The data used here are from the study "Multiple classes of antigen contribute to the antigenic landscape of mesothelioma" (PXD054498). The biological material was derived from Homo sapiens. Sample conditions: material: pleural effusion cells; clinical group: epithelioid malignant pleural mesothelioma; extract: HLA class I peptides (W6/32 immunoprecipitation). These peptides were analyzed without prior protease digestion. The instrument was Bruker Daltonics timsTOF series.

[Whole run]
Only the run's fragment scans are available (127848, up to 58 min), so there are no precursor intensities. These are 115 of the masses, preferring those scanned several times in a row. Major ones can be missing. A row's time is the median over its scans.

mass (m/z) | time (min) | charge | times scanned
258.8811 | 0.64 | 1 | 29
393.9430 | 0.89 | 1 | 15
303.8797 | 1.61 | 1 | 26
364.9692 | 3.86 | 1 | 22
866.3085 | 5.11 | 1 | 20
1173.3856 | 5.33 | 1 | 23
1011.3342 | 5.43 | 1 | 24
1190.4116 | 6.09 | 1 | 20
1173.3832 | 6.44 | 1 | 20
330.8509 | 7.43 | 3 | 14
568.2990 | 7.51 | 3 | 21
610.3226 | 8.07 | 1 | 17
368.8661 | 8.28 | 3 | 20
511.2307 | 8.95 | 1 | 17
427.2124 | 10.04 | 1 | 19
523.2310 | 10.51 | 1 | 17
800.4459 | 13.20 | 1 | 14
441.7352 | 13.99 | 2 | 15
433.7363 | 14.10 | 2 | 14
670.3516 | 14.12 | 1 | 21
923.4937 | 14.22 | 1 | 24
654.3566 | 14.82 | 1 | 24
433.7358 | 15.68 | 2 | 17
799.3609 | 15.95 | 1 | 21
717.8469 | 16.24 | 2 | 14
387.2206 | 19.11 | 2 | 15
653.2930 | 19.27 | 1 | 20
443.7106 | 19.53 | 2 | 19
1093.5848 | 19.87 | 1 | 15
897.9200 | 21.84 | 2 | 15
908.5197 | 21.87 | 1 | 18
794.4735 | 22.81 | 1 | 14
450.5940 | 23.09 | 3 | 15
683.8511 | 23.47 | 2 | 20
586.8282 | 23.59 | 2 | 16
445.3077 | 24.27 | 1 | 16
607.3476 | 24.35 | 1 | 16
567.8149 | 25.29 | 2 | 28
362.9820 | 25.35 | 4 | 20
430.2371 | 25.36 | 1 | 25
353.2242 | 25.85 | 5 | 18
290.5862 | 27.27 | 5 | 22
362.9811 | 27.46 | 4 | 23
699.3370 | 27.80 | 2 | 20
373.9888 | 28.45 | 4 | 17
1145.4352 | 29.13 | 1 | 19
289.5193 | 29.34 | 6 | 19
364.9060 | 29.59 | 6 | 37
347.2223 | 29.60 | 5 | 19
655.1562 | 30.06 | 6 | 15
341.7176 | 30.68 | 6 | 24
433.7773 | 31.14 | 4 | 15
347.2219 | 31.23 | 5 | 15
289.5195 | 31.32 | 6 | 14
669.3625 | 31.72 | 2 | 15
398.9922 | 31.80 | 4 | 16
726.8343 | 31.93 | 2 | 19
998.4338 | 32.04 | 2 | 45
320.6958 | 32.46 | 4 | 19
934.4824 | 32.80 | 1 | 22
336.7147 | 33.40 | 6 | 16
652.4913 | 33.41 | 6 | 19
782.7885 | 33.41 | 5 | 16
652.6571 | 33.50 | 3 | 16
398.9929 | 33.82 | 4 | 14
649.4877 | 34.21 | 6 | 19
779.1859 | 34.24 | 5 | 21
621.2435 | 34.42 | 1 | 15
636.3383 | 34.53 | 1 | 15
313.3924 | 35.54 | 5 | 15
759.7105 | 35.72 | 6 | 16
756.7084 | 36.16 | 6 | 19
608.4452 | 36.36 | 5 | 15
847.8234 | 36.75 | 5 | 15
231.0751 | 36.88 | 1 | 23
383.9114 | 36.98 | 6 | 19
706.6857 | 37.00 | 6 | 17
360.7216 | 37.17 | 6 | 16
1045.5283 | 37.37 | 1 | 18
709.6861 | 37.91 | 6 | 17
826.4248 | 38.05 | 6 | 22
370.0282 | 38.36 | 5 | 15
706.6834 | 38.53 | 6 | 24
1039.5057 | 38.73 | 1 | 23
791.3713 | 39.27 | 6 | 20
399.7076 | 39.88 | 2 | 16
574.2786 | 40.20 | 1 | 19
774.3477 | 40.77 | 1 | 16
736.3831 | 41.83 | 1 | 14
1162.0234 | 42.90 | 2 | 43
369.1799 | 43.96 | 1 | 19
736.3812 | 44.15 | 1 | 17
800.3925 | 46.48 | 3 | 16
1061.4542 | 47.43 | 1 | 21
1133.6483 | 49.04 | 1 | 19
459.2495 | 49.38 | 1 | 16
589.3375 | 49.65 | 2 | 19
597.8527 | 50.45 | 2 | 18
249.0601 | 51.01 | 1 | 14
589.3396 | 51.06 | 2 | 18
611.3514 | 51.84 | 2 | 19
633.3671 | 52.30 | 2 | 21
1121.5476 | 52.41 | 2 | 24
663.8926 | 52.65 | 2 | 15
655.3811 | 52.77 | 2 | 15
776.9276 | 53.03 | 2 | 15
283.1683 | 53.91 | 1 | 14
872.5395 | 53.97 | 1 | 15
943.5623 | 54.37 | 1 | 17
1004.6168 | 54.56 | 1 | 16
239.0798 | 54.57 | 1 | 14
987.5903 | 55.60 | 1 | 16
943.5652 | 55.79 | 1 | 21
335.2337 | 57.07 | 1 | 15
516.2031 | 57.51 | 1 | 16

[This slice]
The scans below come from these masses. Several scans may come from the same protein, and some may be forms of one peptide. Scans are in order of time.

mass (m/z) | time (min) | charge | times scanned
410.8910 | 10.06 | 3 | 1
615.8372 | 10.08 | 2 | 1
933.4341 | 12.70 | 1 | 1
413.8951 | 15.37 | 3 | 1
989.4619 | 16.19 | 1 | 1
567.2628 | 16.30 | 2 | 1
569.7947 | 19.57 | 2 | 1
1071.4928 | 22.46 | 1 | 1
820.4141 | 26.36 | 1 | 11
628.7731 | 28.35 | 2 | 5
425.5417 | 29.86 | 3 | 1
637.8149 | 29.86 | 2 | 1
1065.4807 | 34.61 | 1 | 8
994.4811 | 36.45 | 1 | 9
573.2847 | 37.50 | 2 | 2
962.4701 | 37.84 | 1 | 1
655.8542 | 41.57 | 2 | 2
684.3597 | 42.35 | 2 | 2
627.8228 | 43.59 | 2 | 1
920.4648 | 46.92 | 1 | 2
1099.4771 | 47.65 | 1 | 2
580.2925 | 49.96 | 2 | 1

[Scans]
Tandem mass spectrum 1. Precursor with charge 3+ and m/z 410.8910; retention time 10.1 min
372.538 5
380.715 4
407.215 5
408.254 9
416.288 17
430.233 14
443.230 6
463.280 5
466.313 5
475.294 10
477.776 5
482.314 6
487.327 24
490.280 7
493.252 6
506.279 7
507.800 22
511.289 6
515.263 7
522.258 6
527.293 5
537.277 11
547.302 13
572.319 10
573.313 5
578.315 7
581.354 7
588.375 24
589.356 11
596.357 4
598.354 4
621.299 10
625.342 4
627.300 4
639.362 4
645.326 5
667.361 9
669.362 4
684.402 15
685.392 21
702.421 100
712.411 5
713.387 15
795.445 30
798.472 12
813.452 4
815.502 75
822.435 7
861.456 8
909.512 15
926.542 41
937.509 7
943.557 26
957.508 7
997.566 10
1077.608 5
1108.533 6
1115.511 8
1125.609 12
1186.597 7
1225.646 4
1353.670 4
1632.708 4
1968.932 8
Match: SEAQINTAKRL
Chance of being right: 90%
Peak identities: y6 (702.42), y7 (815.50), y8-NH3 (926.54), y8 (943.56), y4 (487.33), y5 (588.38), y9^2+ (507.80), y6-NH3 (685.39), y3 (416.29), y6-H2O (684.40), y10-H2O (1125.61), y7-NH3 (798.47), y9-NH3 (997.57), y10^2+ (572.32), y7^2+ (408.25), y8-H2O^2+ (463.28)

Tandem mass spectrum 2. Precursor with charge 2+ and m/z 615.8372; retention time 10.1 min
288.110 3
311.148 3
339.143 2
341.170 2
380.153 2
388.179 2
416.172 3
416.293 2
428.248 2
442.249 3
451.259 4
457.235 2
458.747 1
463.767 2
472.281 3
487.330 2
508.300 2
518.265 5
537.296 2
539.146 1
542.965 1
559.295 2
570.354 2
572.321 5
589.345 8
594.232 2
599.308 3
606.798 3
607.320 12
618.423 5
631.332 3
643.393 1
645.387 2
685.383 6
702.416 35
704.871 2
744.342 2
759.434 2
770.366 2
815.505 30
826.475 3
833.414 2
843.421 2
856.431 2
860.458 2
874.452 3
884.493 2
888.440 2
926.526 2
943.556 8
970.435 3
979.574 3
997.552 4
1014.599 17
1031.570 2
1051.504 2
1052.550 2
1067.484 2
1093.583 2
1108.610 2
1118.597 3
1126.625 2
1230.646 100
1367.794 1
The same neutral mass as scan 1, in a different charge state and at about the same time. Shared peaks include scan 1's y3, y4, y6, y7, y8 and y10^2+.
Match: SEAQINTAKRL
Chance of being right: 99%
Peak identities: y6 (702.42), y7 (815.51), y9 (1014.60), prec-NH3^2+ (607.32), y8 (943.56), y10^2+ (572.32), b4 (416.17), y8^2+ (472.28), y3 (416.29), y8-NH3 (926.53), internal QINT (457.24), b7 (744.34), y4 (487.33), a4 (388.18), y8-NH3^2+ (463.77)

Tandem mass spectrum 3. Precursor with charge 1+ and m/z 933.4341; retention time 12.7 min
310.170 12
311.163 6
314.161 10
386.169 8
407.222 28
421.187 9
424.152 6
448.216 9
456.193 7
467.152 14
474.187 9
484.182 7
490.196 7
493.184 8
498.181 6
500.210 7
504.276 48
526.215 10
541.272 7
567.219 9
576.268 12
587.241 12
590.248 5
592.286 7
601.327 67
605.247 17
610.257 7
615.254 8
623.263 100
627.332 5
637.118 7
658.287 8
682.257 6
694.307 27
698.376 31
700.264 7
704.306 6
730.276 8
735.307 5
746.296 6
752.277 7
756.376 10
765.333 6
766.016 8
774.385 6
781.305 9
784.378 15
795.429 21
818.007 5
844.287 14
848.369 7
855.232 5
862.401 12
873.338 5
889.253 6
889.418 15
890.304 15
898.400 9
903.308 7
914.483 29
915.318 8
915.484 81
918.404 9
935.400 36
Match: APAAPTTSSM
Chance of being right: 95%
Peak identities: y6 (623.26), y7 (694.31), y6-H2O (605.25), b9 (784.38), y9 (862.40), y5 (526.22), a9 (756.38), b7-H2O (592.29), b4 (311.16), y8 (765.33)

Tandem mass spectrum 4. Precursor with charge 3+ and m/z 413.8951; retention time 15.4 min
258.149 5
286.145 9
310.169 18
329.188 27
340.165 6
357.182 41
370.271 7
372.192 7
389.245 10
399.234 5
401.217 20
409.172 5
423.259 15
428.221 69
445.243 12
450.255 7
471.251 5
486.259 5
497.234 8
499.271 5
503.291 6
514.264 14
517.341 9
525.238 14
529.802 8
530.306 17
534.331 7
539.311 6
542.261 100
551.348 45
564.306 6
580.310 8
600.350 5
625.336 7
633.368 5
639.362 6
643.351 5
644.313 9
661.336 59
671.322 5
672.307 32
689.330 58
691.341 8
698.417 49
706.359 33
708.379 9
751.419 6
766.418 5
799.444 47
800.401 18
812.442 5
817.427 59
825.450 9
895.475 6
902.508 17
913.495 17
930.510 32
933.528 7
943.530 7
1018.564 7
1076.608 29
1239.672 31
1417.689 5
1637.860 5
Match: REAANFKLKY
Chance of being right: 99%
Peak identities: b5 (542.26), b4 (428.22), b7 (817.43), a6 (661.34), b6 (689.33), y5 (698.42), y4 (551.35), b3 (357.18), b8 (930.51), b6-NH3 (672.31), prec (1239.67), a3 (329.19), y2 (310.17), b7-NH3 (800.40), a8 (902.51), b8-NH3 (913.50), y3 (423.26), b5-NH3 (525.24), a5 (514.26), internal FKL (389.25), b2 (286.15), internal FKLK (517.34), b9^2+ (529.80), internal KLK (370.27), y4-NH3 (534.33), internal NFKL (503.29), b3-NH3 (340.17), y6 (812.44), b6-H2O (671.32), a2 (258.15)

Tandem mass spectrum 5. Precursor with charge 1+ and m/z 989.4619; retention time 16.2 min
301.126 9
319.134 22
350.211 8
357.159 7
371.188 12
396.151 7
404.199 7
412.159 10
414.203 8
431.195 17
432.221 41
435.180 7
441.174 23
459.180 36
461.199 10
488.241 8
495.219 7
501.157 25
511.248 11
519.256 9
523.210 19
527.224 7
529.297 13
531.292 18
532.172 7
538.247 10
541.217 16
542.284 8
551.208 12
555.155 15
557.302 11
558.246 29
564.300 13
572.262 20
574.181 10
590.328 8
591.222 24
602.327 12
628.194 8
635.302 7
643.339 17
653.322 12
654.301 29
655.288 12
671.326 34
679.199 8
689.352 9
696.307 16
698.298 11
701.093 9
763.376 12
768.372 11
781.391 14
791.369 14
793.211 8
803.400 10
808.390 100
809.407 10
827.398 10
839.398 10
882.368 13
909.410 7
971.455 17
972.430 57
Match: GENSAVLHY
Chance of being right: 99%
Peak identities: b8 (808.39), prec-NH3 (972.43), y3 (432.22), b5 (459.18), b7 (671.33), b7-NH3 (654.30), b6 (558.25), b5-H2O (441.17), y2 (319.13), y4 (531.29), prec-H2O (971.46), a7 (643.34), b6-NH3 (541.22), b8-NH3 (791.37), y5 (602.33), b7-H2O (653.32), y7 (803.40), b8 iso1 (809.41), y2-H2O (301.13), y6 (689.35), internal VLH (350.21)

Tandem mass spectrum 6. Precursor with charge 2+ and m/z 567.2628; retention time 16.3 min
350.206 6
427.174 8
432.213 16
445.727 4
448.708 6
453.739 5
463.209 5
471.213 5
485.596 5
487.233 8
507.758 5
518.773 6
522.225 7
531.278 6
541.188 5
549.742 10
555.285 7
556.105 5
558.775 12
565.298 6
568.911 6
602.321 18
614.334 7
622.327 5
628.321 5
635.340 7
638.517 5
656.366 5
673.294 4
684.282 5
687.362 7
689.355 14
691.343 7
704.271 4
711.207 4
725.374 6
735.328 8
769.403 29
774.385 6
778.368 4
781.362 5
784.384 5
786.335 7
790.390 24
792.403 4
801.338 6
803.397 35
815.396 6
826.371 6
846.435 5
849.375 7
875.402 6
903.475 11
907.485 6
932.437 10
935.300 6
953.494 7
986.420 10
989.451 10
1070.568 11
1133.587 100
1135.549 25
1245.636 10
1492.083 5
Compared with scan 5, the neutral mass is about 144.06 Da heavier. The peaks in common include that scan's y3, y5, y6 and y7. Moved by the same mass: that scan's b7 to 815.40 (b9 here).
Match: GSGENSAVLHY
Chance of being right: 99%
Peak identities: y7 (803.40), y5 (602.32), y3 (432.21), y6 (689.36), y9 (989.45), y8 (932.44), y4 (531.28), b9 (815.40), b8-H2O (684.28)

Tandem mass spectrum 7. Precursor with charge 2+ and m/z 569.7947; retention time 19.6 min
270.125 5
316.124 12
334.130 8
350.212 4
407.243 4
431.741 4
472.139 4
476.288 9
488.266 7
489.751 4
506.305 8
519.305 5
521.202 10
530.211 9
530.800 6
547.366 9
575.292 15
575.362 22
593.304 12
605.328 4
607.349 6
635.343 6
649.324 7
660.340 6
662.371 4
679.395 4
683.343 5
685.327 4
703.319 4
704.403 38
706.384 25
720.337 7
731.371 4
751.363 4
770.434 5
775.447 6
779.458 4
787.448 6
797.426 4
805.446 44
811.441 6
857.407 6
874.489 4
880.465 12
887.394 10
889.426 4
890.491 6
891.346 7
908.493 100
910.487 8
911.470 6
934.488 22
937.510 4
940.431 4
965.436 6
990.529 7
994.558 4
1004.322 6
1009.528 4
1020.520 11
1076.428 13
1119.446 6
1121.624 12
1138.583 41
Match: TEPKHIVEW
Chance of being right: 99%
Peak identities: y7 (908.49), b7 (805.45), prec (1138.58), internal PKHIVE (704.40), b6 (706.38), b8 (934.49), internal PKHIV (575.36), b5-H2O (575.29), y2-H2O (316.12), b5 (593.30), y8-NH3 (1020.52), internal PKHI (476.29), y2 (334.13), y6 (811.44), b7-H2O (787.45), y7-H2O (890.49), y5 (683.34), internal HIV (350.21)

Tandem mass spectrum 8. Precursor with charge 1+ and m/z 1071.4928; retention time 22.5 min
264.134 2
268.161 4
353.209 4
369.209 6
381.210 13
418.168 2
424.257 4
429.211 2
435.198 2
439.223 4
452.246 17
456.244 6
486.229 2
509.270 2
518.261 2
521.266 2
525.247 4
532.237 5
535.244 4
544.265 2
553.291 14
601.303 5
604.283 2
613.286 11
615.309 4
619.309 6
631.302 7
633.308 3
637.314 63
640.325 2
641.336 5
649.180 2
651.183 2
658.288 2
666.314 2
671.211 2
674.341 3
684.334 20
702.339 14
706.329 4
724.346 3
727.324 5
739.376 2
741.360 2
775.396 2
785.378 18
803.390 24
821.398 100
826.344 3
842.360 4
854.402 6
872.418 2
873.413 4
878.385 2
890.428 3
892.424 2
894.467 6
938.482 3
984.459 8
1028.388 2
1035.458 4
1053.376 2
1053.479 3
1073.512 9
Match: SYPSPVATSY
Chance of being right: 99%
Peak identities: y8 (821.40), y6 (637.31), b8 (803.39), b7-H2O (684.33), b8-H2O (785.38), internal PSPVA (452.25), b7 (702.34), internal PSPVAT (553.29), internal PSPV (381.21), b6-H2O (613.29), y9 (984.46), b6 (631.30), internal PVAT (369.21), internal PVATS (456.24), y6-H2O (619.31), b5 (532.24), internal PVA (268.16), y7-H2O (706.33), prec-H2O (1053.48), b9 (890.43), a7 (674.34), y7 (724.35), a8 (775.40), b9-H2O (872.42)

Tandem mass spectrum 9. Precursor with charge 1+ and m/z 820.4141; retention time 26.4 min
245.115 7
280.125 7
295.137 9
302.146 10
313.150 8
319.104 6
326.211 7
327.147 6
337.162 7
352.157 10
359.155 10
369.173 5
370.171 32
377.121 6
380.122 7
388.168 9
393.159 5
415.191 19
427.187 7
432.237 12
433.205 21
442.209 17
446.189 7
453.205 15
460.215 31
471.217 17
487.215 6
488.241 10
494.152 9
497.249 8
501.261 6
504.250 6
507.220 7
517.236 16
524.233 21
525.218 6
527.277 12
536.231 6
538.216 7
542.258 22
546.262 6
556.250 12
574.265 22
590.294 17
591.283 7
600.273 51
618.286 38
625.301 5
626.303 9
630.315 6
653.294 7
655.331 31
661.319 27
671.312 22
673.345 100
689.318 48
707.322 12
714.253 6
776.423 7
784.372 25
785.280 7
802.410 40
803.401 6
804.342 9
Match: FPGSAGTAL
Chance of being right: 99%
Peak identities: y8 (673.35), b7-H2O (600.27), b8 (689.32), b7 (618.29), internal PGSAG (370.17), b5 (460.22), y8-H2O (655.33), a8 (661.32), b8-H2O (671.31), b5-H2O (442.21), a7 (590.29), internal PGSAGT (471.22), b6 (517.24), y5 (432.24), b3 (302.15), internal PGSA (313.15), y6-H2O (501.26)

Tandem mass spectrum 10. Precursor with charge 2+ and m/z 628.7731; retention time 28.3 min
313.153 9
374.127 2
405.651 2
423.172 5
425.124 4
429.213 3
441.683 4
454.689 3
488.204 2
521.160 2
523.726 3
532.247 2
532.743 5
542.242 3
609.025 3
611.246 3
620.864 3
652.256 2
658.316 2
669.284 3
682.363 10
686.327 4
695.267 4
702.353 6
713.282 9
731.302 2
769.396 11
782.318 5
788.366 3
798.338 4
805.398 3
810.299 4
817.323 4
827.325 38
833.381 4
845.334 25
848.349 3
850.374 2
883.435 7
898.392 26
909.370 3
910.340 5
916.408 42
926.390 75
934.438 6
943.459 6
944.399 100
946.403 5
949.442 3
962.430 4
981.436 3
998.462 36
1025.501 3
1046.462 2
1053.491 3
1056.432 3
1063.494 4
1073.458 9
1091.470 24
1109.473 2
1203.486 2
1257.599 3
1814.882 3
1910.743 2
Match: EEDNSRNVFF
Chance of being right: 99%
Peak identities: b8 (944.40), b8-H2O (926.39), a8 (916.41), b7-H2O (827.33), y8 (998.46), b7 (845.33), b9 (1091.47), y6 (769.40), y5 (682.36), y2 (313.15), b6-H2O (713.28), b9-H2O (1073.46), y7 (883.44), b7^2+ (423.17), y8-NH3 (981.44)

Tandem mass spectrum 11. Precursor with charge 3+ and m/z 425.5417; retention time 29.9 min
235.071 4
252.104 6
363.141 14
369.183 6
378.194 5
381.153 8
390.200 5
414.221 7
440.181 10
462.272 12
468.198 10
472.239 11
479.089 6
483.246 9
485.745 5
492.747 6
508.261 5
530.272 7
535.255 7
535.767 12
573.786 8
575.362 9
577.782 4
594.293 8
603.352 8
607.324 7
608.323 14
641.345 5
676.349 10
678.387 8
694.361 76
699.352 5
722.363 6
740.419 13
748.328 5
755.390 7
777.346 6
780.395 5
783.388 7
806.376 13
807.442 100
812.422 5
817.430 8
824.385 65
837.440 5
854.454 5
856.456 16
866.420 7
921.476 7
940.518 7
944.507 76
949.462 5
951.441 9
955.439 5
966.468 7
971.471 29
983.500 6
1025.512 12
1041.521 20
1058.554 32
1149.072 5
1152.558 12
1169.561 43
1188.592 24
Match: SENHLSRFVW
Chance of being right: 99%
Peak identities: y6 (807.44), y7 (944.51), y5 (694.36), b7 (824.39), y9-H2O (1169.56), y8 (1058.55), b8 (971.47), y8-NH3 (1041.52), internal ENH-H2O (363.14), b7-H2O (806.38), b9^2+ (535.77), b4 (468.20), a4 (440.18), y5-H2O (676.35), y9^2+ (594.29), internal ENH (381.15), y4 (607.32), internal NH (252.10)

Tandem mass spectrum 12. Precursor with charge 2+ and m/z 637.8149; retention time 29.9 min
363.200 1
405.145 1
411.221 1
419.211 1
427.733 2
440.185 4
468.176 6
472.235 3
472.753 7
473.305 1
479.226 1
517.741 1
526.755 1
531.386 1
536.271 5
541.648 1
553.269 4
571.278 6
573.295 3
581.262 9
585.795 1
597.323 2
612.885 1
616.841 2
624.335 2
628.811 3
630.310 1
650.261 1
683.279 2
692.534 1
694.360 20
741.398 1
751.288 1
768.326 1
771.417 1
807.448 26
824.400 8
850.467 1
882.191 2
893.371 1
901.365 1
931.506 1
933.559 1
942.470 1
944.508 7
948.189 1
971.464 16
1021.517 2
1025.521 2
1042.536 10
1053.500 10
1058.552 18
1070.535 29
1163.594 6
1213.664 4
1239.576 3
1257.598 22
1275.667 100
The same neutral mass as scan 11, at another charge and at about the same time. Shared peaks include that scan's b7, b8, y5, y6, y7 and y8.
Match: SENHLSRFVW
Chance of being right: 99%
Peak identities: b9 (1070.54), y6 (807.45), y5 (694.36), y8 (1058.55), b8 (971.46), b9-NH3 (1053.50), a9 (1042.54), b5 (581.26), b7 (824.40), y7^2+ (472.75), y7 (944.51), b4 (468.18), a4 (440.19), a5 (553.27), prec-H2O^2+ (628.81), y9-NH3^2+ (585.80), b9-H2O^2+ (526.76)

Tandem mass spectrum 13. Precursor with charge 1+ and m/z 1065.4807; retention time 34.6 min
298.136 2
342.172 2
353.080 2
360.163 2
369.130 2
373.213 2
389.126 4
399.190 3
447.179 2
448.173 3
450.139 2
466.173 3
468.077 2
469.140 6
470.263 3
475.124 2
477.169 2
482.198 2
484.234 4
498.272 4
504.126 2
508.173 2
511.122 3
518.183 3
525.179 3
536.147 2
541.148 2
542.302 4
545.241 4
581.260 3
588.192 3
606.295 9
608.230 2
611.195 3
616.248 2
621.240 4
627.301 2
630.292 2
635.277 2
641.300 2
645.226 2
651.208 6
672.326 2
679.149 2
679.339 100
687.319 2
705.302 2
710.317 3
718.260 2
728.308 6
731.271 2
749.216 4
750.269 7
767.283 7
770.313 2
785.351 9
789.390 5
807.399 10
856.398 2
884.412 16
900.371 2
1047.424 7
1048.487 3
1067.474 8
Match: EEQPPFGVY
Chance of being right: 99%
Peak identities: y6 (679.34), b8 (884.41), y7 (807.40), b7 (785.35), b6 (728.31), internal PPFGV (498.27), b5 (581.26), prec-NH3 (1048.49), b6-H2O (710.32)

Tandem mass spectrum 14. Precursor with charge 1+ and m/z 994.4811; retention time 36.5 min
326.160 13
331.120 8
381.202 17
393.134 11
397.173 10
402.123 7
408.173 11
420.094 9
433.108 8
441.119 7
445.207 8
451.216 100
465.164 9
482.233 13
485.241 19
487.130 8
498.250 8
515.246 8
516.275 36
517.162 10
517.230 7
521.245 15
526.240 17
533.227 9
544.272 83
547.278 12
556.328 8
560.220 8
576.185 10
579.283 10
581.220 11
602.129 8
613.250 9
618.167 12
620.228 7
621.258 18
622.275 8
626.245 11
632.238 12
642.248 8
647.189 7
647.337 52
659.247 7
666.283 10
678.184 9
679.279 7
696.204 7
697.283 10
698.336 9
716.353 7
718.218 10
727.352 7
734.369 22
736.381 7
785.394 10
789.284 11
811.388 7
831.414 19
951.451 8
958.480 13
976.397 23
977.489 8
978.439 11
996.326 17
Match: YPSPVPTSF
Chance of being right: 99%
Peak identities: y4 (451.22), b5 (544.27), y6 (647.34), a5 (516.28), y7 (734.37), y8 (831.41), b4 (445.21), b8-H2O (811.39), y7-H2O (716.35)

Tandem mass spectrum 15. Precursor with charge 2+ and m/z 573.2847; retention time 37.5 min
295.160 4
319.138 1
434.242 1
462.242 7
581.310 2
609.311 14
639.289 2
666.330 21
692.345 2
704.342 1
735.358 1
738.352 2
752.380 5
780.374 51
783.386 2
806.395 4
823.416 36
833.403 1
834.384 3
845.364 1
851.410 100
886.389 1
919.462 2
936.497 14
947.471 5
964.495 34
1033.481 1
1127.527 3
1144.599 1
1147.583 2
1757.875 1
Match: RTGFFGNALY
Chance of being right: 99%
Peak identities: b8 (851.41), b7 (780.37), a8 (823.42), b9 (964.50), b6 (666.33), a9 (936.50), b5 (609.31), b4 (462.24), b9-NH3 (947.47), a7 (752.38), y2 (295.16), b8-NH3 (834.38), a5 (581.31), a4 (434.24), b8-H2O (833.40), internal FGN (319.14)

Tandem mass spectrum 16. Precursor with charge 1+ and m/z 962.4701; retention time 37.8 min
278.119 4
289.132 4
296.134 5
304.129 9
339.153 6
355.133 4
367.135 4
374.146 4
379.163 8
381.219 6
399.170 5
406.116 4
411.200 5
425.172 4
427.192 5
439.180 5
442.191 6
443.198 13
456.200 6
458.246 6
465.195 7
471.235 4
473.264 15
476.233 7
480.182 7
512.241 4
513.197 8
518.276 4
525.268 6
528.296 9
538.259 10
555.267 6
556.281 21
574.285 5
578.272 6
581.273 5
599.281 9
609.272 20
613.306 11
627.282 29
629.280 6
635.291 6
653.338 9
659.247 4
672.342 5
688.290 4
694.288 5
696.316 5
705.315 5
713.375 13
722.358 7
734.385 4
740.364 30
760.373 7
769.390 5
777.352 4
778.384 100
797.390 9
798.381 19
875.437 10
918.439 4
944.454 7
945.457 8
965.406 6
Match: SPHGTFLGF
Chance of being right: 99%
Peak identities: y7 (778.38), b7 (740.36), b6 (627.28), b6-H2O (609.27), internal HGTF (443.20), y8 (875.44), internal PHGTFL (653.34), b8 (797.39), a6 (599.28), b4 (379.16), prec-NH3 (945.46), prec-H2O (944.45), y7-H2O (760.37), b7-H2O (722.36), a8 (769.39), internal HGT (296.13), internal HGT-H2O (278.12)

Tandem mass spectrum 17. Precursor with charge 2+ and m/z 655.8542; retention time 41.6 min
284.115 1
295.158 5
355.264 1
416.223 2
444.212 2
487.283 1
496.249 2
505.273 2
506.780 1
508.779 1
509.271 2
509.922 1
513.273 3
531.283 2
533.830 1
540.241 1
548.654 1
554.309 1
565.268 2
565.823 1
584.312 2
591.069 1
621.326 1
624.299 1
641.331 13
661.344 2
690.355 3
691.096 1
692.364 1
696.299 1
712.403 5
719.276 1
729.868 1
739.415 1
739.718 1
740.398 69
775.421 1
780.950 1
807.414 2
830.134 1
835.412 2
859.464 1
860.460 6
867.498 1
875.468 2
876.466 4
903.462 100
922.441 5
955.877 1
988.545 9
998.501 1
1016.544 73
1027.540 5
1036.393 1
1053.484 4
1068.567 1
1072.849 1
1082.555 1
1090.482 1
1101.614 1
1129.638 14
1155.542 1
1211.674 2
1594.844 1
Match: RIQDAGVYLLY
Chance of being right: 99%
Peak identities: b8 (903.46), b9 (1016.54), b7 (740.40), b10 (1129.64), b6 (641.33), a9 (988.55), a7 (712.40), b4 (513.27), a8 (875.47), b5 (584.31), b4-NH3 (496.25), b6-NH3 (624.30), b9^2+ (508.78)

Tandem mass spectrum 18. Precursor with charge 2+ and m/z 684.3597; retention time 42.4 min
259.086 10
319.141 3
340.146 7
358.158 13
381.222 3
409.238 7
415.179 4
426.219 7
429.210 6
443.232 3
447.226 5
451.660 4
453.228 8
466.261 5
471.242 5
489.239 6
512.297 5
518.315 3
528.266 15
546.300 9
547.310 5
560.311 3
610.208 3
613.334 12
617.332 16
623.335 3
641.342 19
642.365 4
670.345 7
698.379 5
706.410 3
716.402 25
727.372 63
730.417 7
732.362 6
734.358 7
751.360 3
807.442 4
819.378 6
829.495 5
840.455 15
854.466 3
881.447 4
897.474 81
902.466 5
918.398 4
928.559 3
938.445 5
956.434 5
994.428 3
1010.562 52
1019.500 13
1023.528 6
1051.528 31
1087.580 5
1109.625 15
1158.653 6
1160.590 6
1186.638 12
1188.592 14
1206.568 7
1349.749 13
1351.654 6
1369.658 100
Match: EEVIGIGGFGKVY
Chance of being right: 99%
Peak identities: y9 (897.47), y7 (727.37), y10 (1010.56), b6 (641.34), y8 (840.46), b5 (528.27), y11 (1109.63), b3 (358.16), b12 (1186.64), y5 (613.33), b2 (259.09), b4-H2O (453.23), y3 (409.24), b3-H2O (340.15), y6 (670.35), a12 (1158.65), b4 (471.24), b7 (698.38), y4 (466.26), b11 (1087.58), b9 (902.47), b6-H2O (623.34)
Likely co-fragmented peptide: REVWYFGLHY/2 at m/z 685.33, with y2 (319.14), y4 (489.24), b5 (734.36), b7 (938.45), b8 (1051.53), b9 (1188.59)

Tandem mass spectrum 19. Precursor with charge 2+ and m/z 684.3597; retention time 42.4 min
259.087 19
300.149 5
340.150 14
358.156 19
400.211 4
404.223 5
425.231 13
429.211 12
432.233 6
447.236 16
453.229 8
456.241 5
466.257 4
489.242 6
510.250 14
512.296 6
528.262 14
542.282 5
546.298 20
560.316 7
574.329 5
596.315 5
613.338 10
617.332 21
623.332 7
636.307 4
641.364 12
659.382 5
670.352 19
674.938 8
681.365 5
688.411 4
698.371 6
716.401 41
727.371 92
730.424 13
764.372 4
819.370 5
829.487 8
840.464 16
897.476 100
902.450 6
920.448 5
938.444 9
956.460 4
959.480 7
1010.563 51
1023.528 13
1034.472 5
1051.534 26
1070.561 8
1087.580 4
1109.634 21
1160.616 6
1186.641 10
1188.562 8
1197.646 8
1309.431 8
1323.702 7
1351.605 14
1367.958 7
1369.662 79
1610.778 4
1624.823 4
The same precursor as scan 18 and at about the same time. Shared peaks include that scan's y4, y5, y6, y7, y8, y9, y10 and y11.
Match: EEVIGIGGFGKVY
Chance of being right: 99%
Peak identities: y9 (897.48), y7 (727.37), y10 (1010.56), y11 (1109.63), b2 (259.09), y6 (670.35), b3 (358.16), y8 (840.46), b3-H2O (340.15), b5 (528.26), b5-H2O (510.25), b6 (641.36), y5 (613.34), b12 (1186.64), b4-H2O (453.23), b11-NH3 (1070.56), b6-H2O (623.33), b10 (959.48), b7 (698.37), b9 (902.45), y5-NH3 (596.32), b11 (1087.58), y4 (466.26)
Likely co-fragmented peptide: REVWYFGLHY/2 at m/z 685.33, with y4 (489.24), y5 (636.31), b7 (938.44), b8 (1051.53)

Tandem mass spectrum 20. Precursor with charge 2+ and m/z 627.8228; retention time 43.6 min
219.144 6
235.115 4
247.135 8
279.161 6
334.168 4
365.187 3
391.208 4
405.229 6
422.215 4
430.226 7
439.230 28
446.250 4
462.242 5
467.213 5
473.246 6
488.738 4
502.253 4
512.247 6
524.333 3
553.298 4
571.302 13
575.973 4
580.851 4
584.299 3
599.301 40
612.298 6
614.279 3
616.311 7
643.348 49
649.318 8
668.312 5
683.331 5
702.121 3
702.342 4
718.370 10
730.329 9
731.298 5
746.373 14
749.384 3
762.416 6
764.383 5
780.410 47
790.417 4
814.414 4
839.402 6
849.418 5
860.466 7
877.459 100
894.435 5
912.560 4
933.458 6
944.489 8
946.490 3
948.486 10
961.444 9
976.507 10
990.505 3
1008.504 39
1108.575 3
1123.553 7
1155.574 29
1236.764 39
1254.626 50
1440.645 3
Match: VFMPHGLGHFL
Chance of being right: 99%
Peak identities: y8 (877.46), prec (1254.63), y6 (643.35), y7 (780.41), internal PHGLGH (599.30), y9 (1008.50), y10 (1155.57), y8^2+ (439.23), b9 (976.51), a9 (948.49), b2 (247.14), b10 (1123.55), b8 (839.40), y4 (473.25), a2 (219.14), b5 (612.30), y2 (279.16), b7-H2O (764.38), internal PHGLG (462.24), b9^2+ (488.74), internal PH (235.12), a5 (584.30), internal HGLG (365.19)

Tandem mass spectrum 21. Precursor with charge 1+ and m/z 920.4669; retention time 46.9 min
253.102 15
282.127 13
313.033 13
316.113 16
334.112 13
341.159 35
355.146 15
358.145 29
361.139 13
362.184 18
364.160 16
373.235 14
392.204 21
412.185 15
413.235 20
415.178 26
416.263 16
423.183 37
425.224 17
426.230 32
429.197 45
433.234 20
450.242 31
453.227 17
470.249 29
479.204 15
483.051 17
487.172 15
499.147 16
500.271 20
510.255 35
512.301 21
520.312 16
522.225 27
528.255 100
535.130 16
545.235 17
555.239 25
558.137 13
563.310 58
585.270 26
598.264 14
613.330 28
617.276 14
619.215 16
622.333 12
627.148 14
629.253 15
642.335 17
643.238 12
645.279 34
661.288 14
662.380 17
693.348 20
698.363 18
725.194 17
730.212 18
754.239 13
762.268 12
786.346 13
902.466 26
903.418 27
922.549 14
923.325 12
Relative to scan 18, the neutral mass is about 447.25 Da lighter. The peaks in common include that scan's b5 and b7. Moved by the same mass: scan 18's y10 to 563.31 (y6 here), y11 to 662.38 (y7 here).
Match: EEVIGIGGF
Chance of being right: 98%
Peak identities: b5 (528.26), y6 (563.31), b5-H2O (510.26), prec-NH3 (903.42), prec-H2O (902.47), a5 (500.27), b7 (698.36), y7 (662.38), b4-H2O (453.23)

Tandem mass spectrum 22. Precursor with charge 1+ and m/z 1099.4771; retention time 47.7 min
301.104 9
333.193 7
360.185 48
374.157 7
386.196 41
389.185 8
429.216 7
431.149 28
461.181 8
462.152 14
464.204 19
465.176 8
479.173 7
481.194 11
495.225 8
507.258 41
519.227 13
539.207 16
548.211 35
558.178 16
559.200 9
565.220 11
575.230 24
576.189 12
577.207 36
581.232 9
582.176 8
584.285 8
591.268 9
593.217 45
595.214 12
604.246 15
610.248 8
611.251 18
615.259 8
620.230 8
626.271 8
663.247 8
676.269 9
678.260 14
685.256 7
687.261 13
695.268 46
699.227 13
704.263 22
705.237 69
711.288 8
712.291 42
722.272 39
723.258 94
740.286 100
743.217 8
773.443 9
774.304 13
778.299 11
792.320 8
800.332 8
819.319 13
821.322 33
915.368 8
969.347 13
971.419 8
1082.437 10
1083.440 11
Match: EYGENFPML
Chance of being right: 90%
Peak identities: b6 (740.29), b6-NH3 (723.26), y3 (360.19), b5 (593.22), a6 (712.29), y4 (507.26), b6-H2O (722.27), b7-H2O (819.32), b5-NH3 (576.19), a5 (565.22), prec-NH3 iso1 (1083.44), prec-NH3 (1082.44), b4 (479.17)

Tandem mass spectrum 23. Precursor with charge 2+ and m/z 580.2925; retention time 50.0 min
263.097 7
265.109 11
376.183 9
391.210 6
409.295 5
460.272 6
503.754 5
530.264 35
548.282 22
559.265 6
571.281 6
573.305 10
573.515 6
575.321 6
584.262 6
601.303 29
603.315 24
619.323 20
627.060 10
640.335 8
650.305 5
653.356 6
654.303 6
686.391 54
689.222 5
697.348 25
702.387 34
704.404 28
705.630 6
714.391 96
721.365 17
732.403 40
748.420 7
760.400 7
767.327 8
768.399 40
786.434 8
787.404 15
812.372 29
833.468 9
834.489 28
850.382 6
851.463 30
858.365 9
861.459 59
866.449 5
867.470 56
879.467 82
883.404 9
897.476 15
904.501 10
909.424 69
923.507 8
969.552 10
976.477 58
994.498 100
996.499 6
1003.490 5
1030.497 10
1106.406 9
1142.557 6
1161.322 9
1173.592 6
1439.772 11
Match: EYVRALFDF
Chance of being right: 99%
Peak identities: b8 (994.50), b6-H2O (714.39), b7 (879.47), b7-H2O (861.46), b8-H2O (976.48), y7 (867.47), y6 (768.40), b6 (732.40), b4-H2O (530.26), b5-H2O (601.30), a6 (704.40), b4 (548.28), b5 (619.32), internal LFD (376.18), y2-H2O (263.10), prec-H2O^2+ (571.28)

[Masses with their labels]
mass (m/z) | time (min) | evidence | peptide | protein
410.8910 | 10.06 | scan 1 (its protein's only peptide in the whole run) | SEAQINTAKRL | DDX27 (rests on one peptide)
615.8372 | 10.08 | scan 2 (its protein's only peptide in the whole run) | SEAQINTAKRL | DDX27 (rests on one peptide)
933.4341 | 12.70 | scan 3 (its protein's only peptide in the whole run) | APAAPTTSSM | KANK1 (rests on one peptide)
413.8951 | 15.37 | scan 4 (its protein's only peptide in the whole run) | REAANFKLKY | SRP72 (rests on one peptide)
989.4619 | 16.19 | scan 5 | GENSAVLHY | PEPD
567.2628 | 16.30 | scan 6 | GSGENSAVLHY | PEPD
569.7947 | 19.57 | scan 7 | TEPKHIVEW | TM4SF1
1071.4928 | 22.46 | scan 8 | SYPSPVATSY | EGR1
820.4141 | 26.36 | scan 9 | FPGSAGTAL | EGR1
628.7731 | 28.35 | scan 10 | EEDNSRNVFF | SERPINB8
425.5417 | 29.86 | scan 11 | SENHLSRFVW | TM4SF1
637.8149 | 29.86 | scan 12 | SENHLSRFVW | TM4SF1
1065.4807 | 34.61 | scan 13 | EEQPPFGVY | ANAPC2
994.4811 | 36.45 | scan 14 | YPSPVPTSF | EGR1
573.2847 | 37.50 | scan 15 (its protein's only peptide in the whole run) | RTGFFGNALY | SPG7 (rests on one peptide)
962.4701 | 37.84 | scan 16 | SPHGTFLGF | TNFSF13
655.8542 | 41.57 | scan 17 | RIQDAGVYLLY | TNFSF13
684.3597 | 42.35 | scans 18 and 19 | EEVIGIGGFGKVY | MAP3K11
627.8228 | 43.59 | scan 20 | VFMPHGLGHFL | PEPD
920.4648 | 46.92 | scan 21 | EEVIGIGGF | MAP3K11
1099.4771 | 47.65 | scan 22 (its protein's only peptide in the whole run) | EYGENFPML | ZNF121 (rests on one peptide)
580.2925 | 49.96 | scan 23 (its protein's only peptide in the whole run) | EYVRALFDF | CRK (rests on one peptide)

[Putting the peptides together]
- Scans 5, 6 and 20: 3 peptides of Xaa-Pro dipeptidase (PEPD, P12955). These scans cover residues 246-256 and 362-372 of its 493 residues.
- Scans 7, 11 and 12: 2 peptides of Transmembrane 4 L6 family member 1 (TM4SF1, P30408). These scans cover residues 39-48 and 150-158 of its 202 residues.
- Scans 8, 9 and 14: 3 peptides of Early growth response protein 1 (EGR1, P18146). These scans cover residues 225-233, 441-450 and 466-474 of its 543 residues.
- Scans 16 and 17: 2 peptides of Tumor necrosis factor ligand superfamily member 13 (TNFSF13, O75888). These scans cover residues 156-166 and 239-247 of its 250 residues.
- Scans 18, 19 and 21: 2 peptides of Mitogen-activated protein kinase kinase kinase 11 (MAP3K11, Q16584). These scans cover residues 120-132 of its 847 residues.